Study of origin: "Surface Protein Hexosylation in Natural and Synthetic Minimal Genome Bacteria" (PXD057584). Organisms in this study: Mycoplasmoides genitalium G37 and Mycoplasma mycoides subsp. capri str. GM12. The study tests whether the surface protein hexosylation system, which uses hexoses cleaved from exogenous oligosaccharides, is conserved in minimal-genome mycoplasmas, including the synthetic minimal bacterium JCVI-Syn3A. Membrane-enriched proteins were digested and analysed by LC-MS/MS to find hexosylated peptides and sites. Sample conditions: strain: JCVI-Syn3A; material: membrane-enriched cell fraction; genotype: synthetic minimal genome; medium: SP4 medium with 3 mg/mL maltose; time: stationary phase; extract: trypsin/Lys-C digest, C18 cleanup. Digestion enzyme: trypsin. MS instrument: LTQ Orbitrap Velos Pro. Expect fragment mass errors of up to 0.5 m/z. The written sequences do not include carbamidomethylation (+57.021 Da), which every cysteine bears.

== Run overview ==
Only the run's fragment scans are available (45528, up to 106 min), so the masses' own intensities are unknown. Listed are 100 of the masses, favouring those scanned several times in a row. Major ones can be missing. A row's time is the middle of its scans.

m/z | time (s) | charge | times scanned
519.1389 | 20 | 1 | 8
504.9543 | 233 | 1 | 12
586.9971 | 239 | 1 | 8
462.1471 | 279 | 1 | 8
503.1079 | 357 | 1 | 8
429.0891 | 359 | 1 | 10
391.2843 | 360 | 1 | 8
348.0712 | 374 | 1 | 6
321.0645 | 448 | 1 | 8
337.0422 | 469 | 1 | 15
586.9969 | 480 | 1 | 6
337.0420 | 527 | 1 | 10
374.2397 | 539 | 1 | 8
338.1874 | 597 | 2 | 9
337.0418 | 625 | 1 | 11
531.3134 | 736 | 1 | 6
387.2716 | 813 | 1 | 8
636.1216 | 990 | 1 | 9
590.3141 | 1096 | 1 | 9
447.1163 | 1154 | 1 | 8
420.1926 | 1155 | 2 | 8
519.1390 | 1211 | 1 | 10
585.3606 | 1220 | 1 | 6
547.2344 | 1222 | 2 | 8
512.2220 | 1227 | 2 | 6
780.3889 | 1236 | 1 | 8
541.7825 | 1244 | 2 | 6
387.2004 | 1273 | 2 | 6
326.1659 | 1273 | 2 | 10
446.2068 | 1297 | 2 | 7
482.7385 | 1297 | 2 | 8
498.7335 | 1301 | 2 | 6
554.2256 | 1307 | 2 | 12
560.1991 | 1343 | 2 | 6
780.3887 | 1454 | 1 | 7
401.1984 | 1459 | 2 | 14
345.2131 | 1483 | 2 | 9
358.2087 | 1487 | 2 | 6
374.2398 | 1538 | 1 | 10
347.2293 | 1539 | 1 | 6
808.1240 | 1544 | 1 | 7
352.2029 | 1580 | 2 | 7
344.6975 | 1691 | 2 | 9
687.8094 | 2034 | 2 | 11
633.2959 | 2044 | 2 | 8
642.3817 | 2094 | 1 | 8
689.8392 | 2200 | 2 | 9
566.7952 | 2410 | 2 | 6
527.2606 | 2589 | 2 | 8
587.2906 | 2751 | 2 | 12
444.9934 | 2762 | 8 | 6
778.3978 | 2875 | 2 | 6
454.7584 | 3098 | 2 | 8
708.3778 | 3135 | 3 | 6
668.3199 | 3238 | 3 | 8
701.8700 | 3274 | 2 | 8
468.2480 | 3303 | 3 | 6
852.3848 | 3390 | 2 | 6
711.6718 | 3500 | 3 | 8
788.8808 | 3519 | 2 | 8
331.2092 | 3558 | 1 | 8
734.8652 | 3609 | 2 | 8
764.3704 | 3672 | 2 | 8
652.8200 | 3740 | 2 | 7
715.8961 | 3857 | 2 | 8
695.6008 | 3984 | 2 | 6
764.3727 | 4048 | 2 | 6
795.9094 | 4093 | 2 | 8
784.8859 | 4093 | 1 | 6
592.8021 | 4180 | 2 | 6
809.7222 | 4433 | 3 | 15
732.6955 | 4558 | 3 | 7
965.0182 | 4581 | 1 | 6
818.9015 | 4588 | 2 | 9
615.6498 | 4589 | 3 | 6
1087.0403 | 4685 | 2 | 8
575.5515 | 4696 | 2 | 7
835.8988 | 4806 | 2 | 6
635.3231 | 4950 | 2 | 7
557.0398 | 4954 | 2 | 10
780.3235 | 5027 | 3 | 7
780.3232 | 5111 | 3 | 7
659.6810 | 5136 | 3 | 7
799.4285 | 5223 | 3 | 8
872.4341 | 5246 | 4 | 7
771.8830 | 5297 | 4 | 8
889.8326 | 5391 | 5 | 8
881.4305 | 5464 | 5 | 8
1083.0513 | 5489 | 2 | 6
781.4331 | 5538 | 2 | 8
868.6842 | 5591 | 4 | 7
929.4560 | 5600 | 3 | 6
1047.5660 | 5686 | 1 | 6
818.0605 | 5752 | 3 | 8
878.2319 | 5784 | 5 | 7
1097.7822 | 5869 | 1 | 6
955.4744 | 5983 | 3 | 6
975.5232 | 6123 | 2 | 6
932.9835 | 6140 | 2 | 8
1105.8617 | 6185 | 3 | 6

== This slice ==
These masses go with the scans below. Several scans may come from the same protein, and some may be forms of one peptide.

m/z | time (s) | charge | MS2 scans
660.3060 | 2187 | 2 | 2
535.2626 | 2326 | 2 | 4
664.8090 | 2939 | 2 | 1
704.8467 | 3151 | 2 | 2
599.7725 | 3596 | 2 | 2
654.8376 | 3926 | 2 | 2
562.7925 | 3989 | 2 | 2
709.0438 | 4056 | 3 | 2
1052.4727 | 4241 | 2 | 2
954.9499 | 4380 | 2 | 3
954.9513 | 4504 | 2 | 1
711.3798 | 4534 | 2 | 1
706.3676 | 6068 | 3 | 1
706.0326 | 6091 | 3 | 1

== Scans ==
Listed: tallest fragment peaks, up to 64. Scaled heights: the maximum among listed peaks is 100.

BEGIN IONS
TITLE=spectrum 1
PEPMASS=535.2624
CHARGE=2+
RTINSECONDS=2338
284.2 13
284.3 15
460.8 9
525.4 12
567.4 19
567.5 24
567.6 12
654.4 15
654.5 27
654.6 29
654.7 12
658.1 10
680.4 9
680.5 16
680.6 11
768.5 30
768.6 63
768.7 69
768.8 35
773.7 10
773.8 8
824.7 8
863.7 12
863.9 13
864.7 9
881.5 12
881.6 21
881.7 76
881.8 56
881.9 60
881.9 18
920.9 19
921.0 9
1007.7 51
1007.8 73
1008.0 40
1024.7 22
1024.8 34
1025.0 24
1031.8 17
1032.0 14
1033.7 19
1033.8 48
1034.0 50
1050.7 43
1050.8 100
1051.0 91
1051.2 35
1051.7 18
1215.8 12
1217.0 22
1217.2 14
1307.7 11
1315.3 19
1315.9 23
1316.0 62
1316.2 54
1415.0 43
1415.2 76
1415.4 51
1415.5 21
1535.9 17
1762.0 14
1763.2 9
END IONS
Possible identities:
1. TSLNSGEFSK (prob. 60%)
From: P60 surface lipoprotein (TS59_0011, A0AAE2JT50, Mycoplasma mycoides), if the peptide is right
Annotated peaks: y(8) = 881.7, y(7) = 768.7, y(6) = 654.6, y(5) = 567.5, b(3)-H2O or y(5)^2 = 284.3, y(8)-H2O = 863.7

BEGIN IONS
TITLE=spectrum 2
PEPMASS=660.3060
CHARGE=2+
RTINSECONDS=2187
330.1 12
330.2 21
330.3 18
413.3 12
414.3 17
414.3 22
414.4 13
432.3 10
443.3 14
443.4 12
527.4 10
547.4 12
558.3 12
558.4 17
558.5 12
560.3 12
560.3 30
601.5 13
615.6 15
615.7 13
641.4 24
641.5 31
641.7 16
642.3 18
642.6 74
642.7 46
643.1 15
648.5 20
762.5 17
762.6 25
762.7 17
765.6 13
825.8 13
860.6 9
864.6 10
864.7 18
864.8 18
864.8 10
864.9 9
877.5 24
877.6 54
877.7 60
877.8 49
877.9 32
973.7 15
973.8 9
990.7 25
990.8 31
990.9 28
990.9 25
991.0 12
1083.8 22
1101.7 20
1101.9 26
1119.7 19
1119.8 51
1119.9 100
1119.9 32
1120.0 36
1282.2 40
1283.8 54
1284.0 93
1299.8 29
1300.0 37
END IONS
Possible identities:
1. TVEIDNTDAEGR (prob. 90%)
From: Probable cytosol aminopeptidase (BAY36_00150, A0AAE5HFI7, Mycoplasmoides gallisepticum)
Annotated peaks: y(10) = 1119.9, y(8) = 877.7, y(9) = 990.8, y(10)-H2O = 1101.9, y(7) = 762.6, y(6) = 648.5, b(3) = 330.3, b(5) = 558.4, y(9)-NH3 = 973.7, b(4) = 443.3, y(4)-H2O = 414.4, y(5) = 547.4, y(4) = 432.3, y(8)-NH3 or a(8) = 860.6

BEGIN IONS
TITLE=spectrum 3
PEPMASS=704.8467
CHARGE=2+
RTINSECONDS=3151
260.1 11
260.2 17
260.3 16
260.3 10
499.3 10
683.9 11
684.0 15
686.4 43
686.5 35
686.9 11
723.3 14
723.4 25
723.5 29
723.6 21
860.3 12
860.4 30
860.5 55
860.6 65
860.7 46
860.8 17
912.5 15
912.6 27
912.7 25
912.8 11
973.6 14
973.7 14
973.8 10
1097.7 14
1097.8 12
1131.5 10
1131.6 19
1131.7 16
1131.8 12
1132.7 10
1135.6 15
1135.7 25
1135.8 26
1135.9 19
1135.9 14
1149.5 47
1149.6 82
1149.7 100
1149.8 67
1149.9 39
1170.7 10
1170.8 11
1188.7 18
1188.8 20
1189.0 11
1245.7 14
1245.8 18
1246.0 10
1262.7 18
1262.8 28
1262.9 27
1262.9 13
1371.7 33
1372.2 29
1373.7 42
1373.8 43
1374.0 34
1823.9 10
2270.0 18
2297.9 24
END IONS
Possible identities:
1. YGSQIHSNFDIK (prob. 90%)
From: P60 surface lipoprotein (TS59_0011, A0AAE2JT50, Mycoplasma mycoides)
Annotated peaks: b(10) = 1149.7, y(7) = 860.6, b(6) = 686.4, y(6) = 723.5, b(11) = 1262.8, y(10) = 1188.8, b(10)-H2O = 1131.6, y(11) = 1245.8, y(2) = 260.2, y(8) = 973.6, y(10)-H2O = 1170.8

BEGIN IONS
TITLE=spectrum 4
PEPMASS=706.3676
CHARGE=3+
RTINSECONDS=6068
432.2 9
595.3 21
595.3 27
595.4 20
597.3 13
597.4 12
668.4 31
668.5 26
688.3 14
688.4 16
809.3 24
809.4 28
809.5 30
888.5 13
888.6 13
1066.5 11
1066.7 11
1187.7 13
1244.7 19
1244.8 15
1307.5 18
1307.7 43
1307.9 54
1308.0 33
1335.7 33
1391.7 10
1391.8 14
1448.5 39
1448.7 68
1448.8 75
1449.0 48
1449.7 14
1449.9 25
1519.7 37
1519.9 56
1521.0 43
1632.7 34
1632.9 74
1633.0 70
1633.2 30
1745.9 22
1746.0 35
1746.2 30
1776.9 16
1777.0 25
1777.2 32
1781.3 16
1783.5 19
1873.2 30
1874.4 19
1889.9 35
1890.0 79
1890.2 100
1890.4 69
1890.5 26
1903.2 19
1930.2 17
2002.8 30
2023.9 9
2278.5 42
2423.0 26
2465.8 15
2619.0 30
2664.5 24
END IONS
Possible identities:
1. ADALLLAGFGHLGAVDYAADR via the M+1 peak (prob. 99%)
From: P60 surface lipoprotein (TS59_0011, A0AAE2JT50, Mycoplasma mycoides)
Annotated peaks: y(14) = 1448.8, y(16) = 1632.9, y(15) = 1519.9, b(14) = 1307.9, y(15) isotope = 1521.0, y(17) = 1746.0, b(7) = 668.4, y(7) = 809.5, y(5) = 595.3, y(12) = 1244.7, y(19) = 1930.2, y(13) = 1391.8, b(6) = 597.3, y(11) = 1187.7, b(11) = 1066.5, y(4) = 432.2

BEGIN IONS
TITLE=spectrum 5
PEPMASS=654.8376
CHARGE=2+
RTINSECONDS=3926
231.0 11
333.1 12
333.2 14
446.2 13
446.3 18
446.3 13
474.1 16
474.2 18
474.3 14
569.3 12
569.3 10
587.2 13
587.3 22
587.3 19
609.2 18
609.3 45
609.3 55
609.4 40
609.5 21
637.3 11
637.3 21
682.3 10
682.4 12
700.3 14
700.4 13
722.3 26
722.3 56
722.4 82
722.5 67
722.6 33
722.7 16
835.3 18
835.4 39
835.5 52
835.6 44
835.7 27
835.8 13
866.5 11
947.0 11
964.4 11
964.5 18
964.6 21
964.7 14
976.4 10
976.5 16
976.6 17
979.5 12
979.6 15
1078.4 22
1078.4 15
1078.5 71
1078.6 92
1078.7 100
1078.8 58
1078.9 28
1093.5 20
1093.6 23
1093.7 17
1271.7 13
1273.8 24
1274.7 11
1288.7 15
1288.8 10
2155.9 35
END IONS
Possible identities:
1. TENEILYLGEK (prob. 99%)
From: Uncharacterized protein (TS59_0668, A0AAE2JTA6, Mycoplasma mycoides)
Annotated peaks: y(9) = 1078.7, y(6) = 722.4, y(5) = 609.3, y(7) = 835.5, b(5) = 587.3, y(8) = 964.6, b(4) = 474.2, y(4) = 446.3, b(8) = 976.6, y(3) = 333.2, b(6) = 700.3, b(6)-H2O = 682.4, b(5)-H2O = 569.3, b(2) = 231.0

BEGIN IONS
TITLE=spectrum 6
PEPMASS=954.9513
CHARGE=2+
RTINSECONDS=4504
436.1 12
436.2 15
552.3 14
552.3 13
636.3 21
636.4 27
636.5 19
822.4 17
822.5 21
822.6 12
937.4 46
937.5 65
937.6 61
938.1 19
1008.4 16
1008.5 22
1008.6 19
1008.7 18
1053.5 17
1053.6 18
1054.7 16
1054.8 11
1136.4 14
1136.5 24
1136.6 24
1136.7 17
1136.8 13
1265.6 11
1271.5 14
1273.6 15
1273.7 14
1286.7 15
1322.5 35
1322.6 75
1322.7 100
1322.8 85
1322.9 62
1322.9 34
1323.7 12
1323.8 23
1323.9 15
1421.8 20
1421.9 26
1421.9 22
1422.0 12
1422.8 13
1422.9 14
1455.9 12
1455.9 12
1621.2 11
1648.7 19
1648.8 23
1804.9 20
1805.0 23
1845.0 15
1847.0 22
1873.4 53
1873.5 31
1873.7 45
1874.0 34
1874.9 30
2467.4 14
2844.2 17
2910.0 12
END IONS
Possible identities:
1. DGTTLVGEQADWSISSSR (prob. 90%)
From: P60 surface lipoprotein (TS59_0011, A0AAE2JT50, Mycoplasma mycoides)
Annotated peaks: y(12) = 1322.7, y(8) = 937.5, y(6) = 636.4, y(13) = 1421.9, y(10) = 1136.5, y(9) = 1008.5, y(7) = 822.5, b(12) = 1273.6, y(4) = 436.2, b(14)-H2O = 1455.9, y(11) = 1265.6

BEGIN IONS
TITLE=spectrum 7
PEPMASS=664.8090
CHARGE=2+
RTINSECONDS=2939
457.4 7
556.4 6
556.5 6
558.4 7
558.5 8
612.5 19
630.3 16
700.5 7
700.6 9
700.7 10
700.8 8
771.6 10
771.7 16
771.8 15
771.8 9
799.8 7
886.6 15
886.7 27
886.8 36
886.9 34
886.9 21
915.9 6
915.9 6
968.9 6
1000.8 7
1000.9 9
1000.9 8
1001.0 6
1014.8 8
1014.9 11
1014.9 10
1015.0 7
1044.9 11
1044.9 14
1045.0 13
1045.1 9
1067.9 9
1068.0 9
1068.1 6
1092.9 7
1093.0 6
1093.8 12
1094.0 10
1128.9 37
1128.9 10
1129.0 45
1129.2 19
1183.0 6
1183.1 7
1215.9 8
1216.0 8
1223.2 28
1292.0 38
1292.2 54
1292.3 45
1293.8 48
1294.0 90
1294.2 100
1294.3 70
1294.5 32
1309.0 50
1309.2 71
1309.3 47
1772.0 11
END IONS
Possible identities:
1. ISNQDANEYFK (prob. 75%)
From: Uncharacterized protein (TS59_0668, A0AAE2JTA6, Mycoplasma mycoides), if the peptide is right
Annotated peaks: y(9) = 1128.9, y(7) = 886.8, b(6)-NH3 = 612.5, y(6) = 771.7, y(8) = 1014.9, y(5) = 700.7, y(10) = 1215.9, b(5) = 558.5, y(3) = 457.4

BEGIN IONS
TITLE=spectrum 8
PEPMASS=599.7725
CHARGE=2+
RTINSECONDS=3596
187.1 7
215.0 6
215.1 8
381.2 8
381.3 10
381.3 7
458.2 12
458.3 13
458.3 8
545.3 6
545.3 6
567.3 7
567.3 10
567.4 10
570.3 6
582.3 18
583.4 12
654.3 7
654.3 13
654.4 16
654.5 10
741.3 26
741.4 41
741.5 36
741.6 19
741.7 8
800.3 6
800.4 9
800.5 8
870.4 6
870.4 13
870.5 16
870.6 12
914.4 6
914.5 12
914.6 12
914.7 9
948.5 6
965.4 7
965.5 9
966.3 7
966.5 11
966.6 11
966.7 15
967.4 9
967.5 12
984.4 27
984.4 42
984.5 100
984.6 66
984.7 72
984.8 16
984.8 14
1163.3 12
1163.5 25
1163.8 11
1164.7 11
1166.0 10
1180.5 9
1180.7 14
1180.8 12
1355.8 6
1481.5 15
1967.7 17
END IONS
Possible identities:
1. DVNESSWFSK (prob. 90%)
From: P60 surface lipoprotein (TS59_0011, A0AAE2JT50, Mycoplasma mycoides)
Annotated peaks: y(8) = 984.5, y(6) = 741.4, y(7) = 870.5, y(5) = 654.4, b(4) = 458.3, y(8)-H2O = 966.6, y(3) = 381.3, y(4) = 567.3, b(8) = 965.5, b(7)-H2O = 800.4, b(2) = 215.1, a(2) = 187.1, b(8) isotope = 966.3, b(5) = 545.3, b(8)-NH3 = 948.5

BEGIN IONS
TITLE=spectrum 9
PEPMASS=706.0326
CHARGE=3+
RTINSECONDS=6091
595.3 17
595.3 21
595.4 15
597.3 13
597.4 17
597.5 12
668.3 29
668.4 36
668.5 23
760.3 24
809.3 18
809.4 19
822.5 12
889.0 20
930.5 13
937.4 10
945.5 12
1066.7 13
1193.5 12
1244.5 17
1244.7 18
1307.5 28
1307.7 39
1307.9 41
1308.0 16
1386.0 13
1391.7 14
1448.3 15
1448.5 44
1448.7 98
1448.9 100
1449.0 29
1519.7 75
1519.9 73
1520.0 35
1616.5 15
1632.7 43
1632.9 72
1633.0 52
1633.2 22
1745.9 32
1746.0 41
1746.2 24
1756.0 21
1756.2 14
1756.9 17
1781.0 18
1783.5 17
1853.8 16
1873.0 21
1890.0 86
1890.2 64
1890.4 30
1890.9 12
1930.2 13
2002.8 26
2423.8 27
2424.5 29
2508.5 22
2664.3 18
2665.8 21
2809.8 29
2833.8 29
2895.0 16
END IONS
Possible identities:
1. ADALLLAGFGHLGAVDYAADR (prob. 99%)
From: P60 surface lipoprotein (TS59_0011, A0AAE2JT50, Mycoplasma mycoides)
Annotated peaks: y(14) = 1448.9, y(15) = 1519.7, y(16) = 1632.9, y(17) = 1746.0, b(14) = 1307.9, b(7) = 668.4, y(15)^2 = 760.3, y(5) = 595.3, b(18) = 1756.0, y(7) = 809.4, y(12) = 1244.7, b(6) = 597.4, y(13) = 1391.7, b(11) = 1066.7, y(19) = 1930.2, y(9) = 937.4

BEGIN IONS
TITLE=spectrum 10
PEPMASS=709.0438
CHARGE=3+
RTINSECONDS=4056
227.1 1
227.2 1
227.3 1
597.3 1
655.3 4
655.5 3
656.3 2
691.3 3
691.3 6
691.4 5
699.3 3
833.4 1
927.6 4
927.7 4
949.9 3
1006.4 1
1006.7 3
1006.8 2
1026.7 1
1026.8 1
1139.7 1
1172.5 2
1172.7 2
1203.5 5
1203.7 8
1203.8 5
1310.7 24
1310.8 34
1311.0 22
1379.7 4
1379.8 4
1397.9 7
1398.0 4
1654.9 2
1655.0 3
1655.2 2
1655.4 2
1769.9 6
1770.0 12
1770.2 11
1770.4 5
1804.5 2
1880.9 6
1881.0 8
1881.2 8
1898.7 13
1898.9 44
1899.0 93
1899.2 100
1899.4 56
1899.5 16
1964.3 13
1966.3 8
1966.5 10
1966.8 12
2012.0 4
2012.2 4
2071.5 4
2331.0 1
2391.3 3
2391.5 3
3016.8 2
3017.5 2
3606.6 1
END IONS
Possible identities:
1. IIEDTNTQALYINYKPTK (prob. 90%)
From: Uncharacterized protein (TS59_0668, A0AAE2JTA6, Mycoplasma mycoides)
Annotated peaks: y(16) = 1899.2, y(15) = 1770.0, y(16)-H2O = 1881.0, y(17) = 2012.2, y(17)^2 = 1006.7, y(16)^2 = 949.9, y(14) = 1655.0, y(8) = 1026.7, y(9) = 1139.7, b(2) = 227.2

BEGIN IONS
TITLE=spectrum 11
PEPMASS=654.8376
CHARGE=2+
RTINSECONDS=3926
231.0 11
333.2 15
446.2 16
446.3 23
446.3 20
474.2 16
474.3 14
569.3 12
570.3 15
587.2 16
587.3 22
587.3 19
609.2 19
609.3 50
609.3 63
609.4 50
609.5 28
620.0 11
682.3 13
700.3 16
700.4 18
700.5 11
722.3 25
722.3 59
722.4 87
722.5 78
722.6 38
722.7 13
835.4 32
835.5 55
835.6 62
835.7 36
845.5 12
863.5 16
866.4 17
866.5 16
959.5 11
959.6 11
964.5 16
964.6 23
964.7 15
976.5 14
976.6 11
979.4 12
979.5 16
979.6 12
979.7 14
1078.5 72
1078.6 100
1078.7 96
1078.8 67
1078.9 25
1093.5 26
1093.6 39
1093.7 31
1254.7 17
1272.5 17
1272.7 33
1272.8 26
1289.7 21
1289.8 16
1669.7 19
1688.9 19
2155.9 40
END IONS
The same precursor as scan 5 and at about the same time. Shared peaks include scan 5's b(8), y(3), y(4), y(5), y(6), y(7), y(8) and y(9).
Possible identities:
1. TENEILYLGEK (prob. 99%)
From: Uncharacterized protein (TS59_0668, A0AAE2JTA6, Mycoplasma mycoides)
Annotated peaks: y(9) = 1078.6, y(6) = 722.4, y(5) = 609.3, y(7) = 835.6, y(4) = 446.3, y(8) = 964.6, b(5) = 587.3, b(6) = 700.4, b(4) = 474.2, b(7) = 863.5, y(3) = 333.2, b(5)-NH3 = 570.3, b(8) = 976.5, b(6)-H2O = 682.3, b(7)-H2O = 845.5, b(5)-H2O = 569.3, b(8)-NH3 = 959.6, b(2) = 231.0

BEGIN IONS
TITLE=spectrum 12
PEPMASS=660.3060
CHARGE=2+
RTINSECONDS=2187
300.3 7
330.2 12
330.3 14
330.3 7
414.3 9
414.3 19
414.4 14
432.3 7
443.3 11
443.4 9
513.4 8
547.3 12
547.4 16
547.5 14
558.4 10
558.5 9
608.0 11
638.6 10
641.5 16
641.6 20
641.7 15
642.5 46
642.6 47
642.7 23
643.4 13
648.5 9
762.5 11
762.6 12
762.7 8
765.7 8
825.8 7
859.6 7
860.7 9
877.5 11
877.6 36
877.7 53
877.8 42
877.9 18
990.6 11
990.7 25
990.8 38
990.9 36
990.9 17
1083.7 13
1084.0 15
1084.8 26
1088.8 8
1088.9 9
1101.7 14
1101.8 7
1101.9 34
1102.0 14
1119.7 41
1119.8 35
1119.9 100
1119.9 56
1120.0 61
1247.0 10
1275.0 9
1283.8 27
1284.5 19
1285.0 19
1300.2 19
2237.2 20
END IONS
Same precursor as scan 2 and at about the same time. Recurring here: that scan's b(5), y(4), y(5), y(6), y(7), y(8), y(9) and y(10).
Possible identities:
1. TVEIDNTDAEGR (prob. 90%)
From: Probable cytosol aminopeptidase (BAY36_00150, A0AAE5HFI7, Mycoplasmoides gallisepticum)
Annotated peaks: y(10) = 1119.9, y(8) = 877.7, y(9) = 990.8, y(5) = 547.4, b(3) = 330.3, y(4)-H2O = 414.4, y(10)-H2O = 1101.7, y(7) = 762.6, b(4) = 443.3, b(5) = 558.4, y(6) = 648.5, b(10) = 1088.9, y(8)-NH3 or a(8) = 860.7, y(4) = 432.3, y(8)-H2O = 859.6

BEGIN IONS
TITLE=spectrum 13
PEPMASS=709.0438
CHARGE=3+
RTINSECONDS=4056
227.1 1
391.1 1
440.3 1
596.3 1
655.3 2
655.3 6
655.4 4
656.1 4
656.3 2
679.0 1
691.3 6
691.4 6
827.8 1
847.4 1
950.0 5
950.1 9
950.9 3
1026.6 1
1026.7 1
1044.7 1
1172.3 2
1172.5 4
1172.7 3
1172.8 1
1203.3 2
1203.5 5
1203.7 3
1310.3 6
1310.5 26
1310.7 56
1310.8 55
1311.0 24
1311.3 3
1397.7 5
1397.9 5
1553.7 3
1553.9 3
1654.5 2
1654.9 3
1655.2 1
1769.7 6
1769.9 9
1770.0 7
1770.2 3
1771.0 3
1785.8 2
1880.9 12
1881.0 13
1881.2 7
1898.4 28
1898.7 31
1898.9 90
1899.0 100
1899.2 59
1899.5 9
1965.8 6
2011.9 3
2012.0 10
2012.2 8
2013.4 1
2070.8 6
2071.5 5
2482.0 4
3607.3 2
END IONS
Same precursor as scan 10 and at about the same time. The peaks in common include that scan's b(2), y(8), y(14), y(15), y(16), y(16)^2 and y(17).
Possible identities:
1. IIEDTNTQALYINYKPTK (prob. 90%)
From: Uncharacterized protein (TS59_0668, A0AAE2JTA6, Mycoplasma mycoides)
Annotated peaks: y(16) = 1899.0, y(16)-H2O = 1881.0, y(17) = 2012.0, y(15) = 1769.9, y(16)^2 = 950.1, y(13) = 1553.9, y(14) = 1654.9, y(8) = 1026.6, b(2) = 227.1

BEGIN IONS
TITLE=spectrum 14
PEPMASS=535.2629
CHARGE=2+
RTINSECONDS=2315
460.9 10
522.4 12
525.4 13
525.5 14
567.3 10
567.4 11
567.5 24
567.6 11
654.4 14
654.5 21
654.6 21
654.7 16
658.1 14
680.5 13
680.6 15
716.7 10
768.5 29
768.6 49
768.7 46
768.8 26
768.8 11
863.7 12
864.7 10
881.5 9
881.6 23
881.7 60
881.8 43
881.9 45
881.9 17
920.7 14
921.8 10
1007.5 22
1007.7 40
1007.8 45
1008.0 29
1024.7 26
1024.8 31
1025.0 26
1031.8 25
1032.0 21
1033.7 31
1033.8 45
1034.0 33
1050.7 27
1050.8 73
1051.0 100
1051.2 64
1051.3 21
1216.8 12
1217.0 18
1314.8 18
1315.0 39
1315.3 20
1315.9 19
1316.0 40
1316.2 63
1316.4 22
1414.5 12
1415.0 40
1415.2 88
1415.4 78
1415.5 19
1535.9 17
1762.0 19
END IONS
Possible identities:
1. TSLNSGEFSK (prob. 60%)
From: P60 surface lipoprotein (TS59_0011, A0AAE2JT50, Mycoplasma mycoides), if the peptide is right
Annotated peaks: y(8) = 881.7, y(7) = 768.6, y(5) = 567.5, y(6) = 654.5, y(8)-H2O = 863.7

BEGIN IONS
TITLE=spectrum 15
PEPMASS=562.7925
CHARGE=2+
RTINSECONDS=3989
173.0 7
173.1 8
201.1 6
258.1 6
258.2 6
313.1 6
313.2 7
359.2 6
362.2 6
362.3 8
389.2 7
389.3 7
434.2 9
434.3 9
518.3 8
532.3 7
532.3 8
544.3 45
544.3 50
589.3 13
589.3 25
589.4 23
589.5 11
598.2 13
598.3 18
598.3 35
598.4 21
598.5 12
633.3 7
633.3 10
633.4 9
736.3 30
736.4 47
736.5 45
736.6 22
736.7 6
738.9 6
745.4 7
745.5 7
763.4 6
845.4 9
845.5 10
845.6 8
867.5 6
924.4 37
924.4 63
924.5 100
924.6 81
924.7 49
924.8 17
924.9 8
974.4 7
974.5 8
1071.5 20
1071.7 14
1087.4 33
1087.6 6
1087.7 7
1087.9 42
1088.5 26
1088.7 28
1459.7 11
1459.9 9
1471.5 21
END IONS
Possible identities:
1. SIGMFGGITNK (prob. 90%)
From: P60 surface lipoprotein (TS59_0011, A0AAE2JT50, Mycoplasma mycoides)
Annotated peaks: y(9) = 924.5, y(7) = 736.4, y(6) = 589.3, y(8)^2 = 434.3, y(5) = 532.3, a(2) = 173.1, b(5)-H2O = 518.3, y(3) = 362.3, b(4) = 389.2, b(8)-H2O = 745.5, b(3) = 258.1, b(8) = 763.4, y(8) = 867.5, b(2) = 201.1

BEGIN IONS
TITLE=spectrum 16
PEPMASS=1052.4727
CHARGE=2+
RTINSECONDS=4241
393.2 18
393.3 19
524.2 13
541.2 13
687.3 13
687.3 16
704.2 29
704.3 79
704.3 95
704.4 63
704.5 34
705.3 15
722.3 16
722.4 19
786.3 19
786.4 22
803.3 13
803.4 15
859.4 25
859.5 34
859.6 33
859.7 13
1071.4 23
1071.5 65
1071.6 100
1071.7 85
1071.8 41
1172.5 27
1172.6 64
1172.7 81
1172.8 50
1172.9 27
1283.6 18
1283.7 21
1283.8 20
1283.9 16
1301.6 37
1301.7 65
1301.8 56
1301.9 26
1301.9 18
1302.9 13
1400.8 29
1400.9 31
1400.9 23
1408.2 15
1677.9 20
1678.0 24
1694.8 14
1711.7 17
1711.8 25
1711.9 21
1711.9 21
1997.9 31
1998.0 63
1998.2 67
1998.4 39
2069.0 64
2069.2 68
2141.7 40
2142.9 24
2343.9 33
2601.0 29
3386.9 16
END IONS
Possible identities:
1. [-17.0265]-QNSNNYVETPDHTIDAFR (prob. 99%)
From: P60 surface lipoprotein (TS59_0011, A0AAE2JT50, Mycoplasma mycoides)
Annotated peaks: y(9) = 1071.6, b(6) = 704.3, y(10) = 1172.7, y(11) = 1301.7, y(7) = 859.5, y(12) = 1400.9, b(15) = 1711.8, y(14) = 1678.0, b(7)-NH3 = 786.4, y(11)-H2O = 1283.7, y(3) = 393.3, y(6) = 722.4, b(6)-NH3 = 687.3, b(7) = 803.4, b(15)-NH3 = 1694.8, b(5) = 541.2, b(5)-NH3 = 524.2

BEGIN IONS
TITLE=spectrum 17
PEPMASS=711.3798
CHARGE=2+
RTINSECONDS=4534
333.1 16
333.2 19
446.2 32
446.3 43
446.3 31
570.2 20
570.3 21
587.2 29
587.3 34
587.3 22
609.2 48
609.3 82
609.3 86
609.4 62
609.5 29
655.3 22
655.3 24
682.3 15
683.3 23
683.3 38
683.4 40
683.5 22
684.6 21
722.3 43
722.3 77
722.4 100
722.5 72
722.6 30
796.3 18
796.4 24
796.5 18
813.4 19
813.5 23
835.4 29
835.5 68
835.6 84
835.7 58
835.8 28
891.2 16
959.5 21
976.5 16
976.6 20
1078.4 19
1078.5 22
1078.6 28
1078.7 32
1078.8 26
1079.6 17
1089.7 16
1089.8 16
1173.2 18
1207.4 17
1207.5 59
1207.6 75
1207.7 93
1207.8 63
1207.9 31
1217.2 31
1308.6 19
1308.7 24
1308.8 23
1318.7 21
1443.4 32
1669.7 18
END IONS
Relative to scan 5, this peptide measures about 113.08 Da heavier. Shared peaks include scan 5's y(3), y(4), y(5), y(6), y(7) and y(9). Moved by the same mass: scan 5's b(4) to 587.3 (b(5) here), b(6) to 813.5 (b(7) here), b(8) to 1089.7 (b(9) here).
Possible identities:
1. ITENEILYLGEK (prob. 99%)
From: Uncharacterized protein (TS59_0668, A0AAE2JTA6, Mycoplasma mycoides)
Annotated peaks: y(6) = 722.4, y(10) = 1207.7, y(5) = 609.3, y(7) = 835.6, y(4) = 446.3, b(5) = 587.3, y(9) = 1078.7, b(7)-NH3 = 796.4, y(11) = 1308.7, b(7) = 813.5, b(6)-NH3 = 683.3, b(5)-NH3 = 570.3, b(8)-NH3 = 959.5, b(8) = 976.6, y(3) = 333.2, b(9) = 1089.7, b(6)-H2O = 682.3

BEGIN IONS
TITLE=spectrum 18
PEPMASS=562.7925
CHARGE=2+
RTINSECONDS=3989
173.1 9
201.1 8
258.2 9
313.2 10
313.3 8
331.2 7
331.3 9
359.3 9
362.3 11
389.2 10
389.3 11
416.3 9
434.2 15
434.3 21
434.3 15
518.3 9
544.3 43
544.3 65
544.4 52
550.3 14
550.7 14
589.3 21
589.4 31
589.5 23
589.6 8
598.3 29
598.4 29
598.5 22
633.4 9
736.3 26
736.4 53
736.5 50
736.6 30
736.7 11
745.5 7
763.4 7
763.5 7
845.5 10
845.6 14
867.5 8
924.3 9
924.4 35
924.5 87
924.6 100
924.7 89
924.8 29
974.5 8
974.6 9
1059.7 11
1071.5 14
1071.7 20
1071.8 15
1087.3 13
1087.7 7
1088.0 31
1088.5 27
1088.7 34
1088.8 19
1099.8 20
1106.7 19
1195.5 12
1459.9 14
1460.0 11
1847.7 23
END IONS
Same precursor as scan 15 and at about the same time. The peaks in common include scan 15's b(4), b(8), y(3), y(6), y(7), y(8), y(8)^2 and y(9).
Possible identities:
1. SIGMFGGITNK (prob. 85%)
From: P60 surface lipoprotein (TS59_0011, A0AAE2JT50, Mycoplasma mycoides)
Annotated peaks: y(9) = 924.6, y(7) = 736.4, y(6) = 589.4, y(8)^2 = 434.3, y(3) = 362.3, b(4) = 389.3, b(3) = 258.2, b(5)-H2O = 518.3, a(2) = 173.1, y(8) = 867.5, b(2) = 201.1, b(8) = 763.4, b(8)-H2O = 745.5

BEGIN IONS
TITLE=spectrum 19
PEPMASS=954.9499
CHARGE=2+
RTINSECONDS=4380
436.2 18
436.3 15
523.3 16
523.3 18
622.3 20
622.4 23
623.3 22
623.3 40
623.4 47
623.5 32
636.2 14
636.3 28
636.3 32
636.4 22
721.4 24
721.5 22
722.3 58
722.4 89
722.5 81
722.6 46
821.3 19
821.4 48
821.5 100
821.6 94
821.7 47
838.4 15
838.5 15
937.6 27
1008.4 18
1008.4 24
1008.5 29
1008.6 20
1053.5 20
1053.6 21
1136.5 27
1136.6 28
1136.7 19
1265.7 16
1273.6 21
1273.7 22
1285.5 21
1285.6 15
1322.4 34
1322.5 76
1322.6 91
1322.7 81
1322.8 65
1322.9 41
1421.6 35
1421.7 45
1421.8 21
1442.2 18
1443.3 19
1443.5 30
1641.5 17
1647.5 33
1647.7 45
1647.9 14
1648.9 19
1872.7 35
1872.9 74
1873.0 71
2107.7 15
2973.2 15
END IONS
The same precursor as scan 6, but 2 min earlier. Shared peaks include that scan's y(4), y(6), y(8), y(9), y(10), y(11), y(12) and y(13).
Possible identities:
1. DGTTLVGEQADWSISSSR (prob. 90%)
From: P60 surface lipoprotein (TS59_0011, A0AAE2JT50, Mycoplasma mycoides)
Annotated peaks: y(12) = 1322.6, b(16) = 1647.7, y(13) = 1421.7, y(6) = 636.3, y(9) = 1008.5, y(10) = 1136.6, y(8) = 937.6, b(12) = 1273.7, y(4) = 436.2, y(11) = 1265.7

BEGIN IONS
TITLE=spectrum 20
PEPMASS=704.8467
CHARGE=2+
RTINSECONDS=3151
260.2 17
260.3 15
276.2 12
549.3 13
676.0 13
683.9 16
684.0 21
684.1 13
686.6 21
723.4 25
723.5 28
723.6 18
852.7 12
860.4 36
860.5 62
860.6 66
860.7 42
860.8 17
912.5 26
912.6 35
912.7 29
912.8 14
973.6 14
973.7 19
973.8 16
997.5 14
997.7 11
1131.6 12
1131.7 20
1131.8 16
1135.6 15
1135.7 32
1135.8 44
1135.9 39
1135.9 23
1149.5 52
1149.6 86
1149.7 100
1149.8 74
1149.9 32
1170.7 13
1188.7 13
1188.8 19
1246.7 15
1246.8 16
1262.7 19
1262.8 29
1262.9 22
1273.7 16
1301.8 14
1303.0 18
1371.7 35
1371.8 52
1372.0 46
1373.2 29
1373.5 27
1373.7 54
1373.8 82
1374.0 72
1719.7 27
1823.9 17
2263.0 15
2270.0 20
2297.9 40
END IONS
The same precursor as scan 3 and at about the same time. Recurring here: scan 3's b(6), b(10), b(11), y(2), y(6), y(7), y(8) and y(10).
Possible identities:
1. YGSQIHSNFDIK (prob. 90%)
From: P60 surface lipoprotein (TS59_0011, A0AAE2JT50, Mycoplasma mycoides)
Annotated peaks: b(10) = 1149.7, y(7) = 860.6, b(11) = 1262.8, y(6) = 723.5, b(6) = 686.6, b(10)-H2O = 1131.7, y(8) = 973.7, y(10) = 1188.8, y(2) = 260.2, b(5) = 549.3, y(10)-H2O = 1170.7

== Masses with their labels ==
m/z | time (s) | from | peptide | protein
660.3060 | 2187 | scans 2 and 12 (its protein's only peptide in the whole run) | TVEIDNTDAEGR | Probable cytosol aminopeptidase (A0AAE5HFI7) (rests on one peptide)
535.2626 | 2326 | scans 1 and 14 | TSLNSGEFSK (uncertain) | P60 surface lipoprotein (A0AAE2JT50), if the peptide is right
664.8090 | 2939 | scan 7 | ISNQDANEYFK (uncertain) | Uncharacterized protein (A0AAE2JTA6), if the peptide is right
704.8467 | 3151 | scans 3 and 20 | YGSQIHSNFDIK | P60 surface lipoprotein (A0AAE2JT50)
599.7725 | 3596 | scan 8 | DVNESSWFSK | P60 surface lipoprotein (A0AAE2JT50)
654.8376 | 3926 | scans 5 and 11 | TENEILYLGEK | Uncharacterized protein (A0AAE2JTA6)
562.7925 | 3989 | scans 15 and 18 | SIGMFGGITNK | P60 surface lipoprotein (A0AAE2JT50)
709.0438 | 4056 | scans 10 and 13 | IIEDTNTQALYINYKPTK | Uncharacterized protein (A0AAE2JTA6)
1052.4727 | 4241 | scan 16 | [-17.0265]-QNSNNYVETPDHTIDAFR | P60 surface lipoprotein (A0AAE2JT50)
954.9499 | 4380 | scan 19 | DGTTLVGEQADWSISSSR | P60 surface lipoprotein (A0AAE2JT50)
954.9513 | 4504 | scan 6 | DGTTLVGEQADWSISSSR | P60 surface lipoprotein (A0AAE2JT50)
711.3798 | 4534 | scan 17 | ITENEILYLGEK | Uncharacterized protein (A0AAE2JTA6)
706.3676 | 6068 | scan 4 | ADALLLAGFGHLGAVDYAADR via the M+1 peak | P60 surface lipoprotein (A0AAE2JT50)
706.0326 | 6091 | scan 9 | ADALLLAGFGHLGAVDYAADR | P60 surface lipoprotein (A0AAE2JT50)

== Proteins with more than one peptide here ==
- Scans 3, 4, 6, 8, 9, 15, 16, 18, 19 and 20: 6 peptides of P60 surface lipoprotein (TS59_0011, A0AAE2JT50, Mycoplasma mycoides). These scans cover residues 63-74, 111-128, 139-159, 242-252, 311-320 and 429-446 of its 550 residues. Scans 1 and 14 may belong here too.
- Scans 5, 10, 11, 13 and 17: 3 peptides of Uncharacterized protein (TS59_0668, A0AAE2JTA6, Mycoplasma mycoides). These scans cover residues 119-130 and 139-156 of its 201 residues. Scan 7 may belong here too.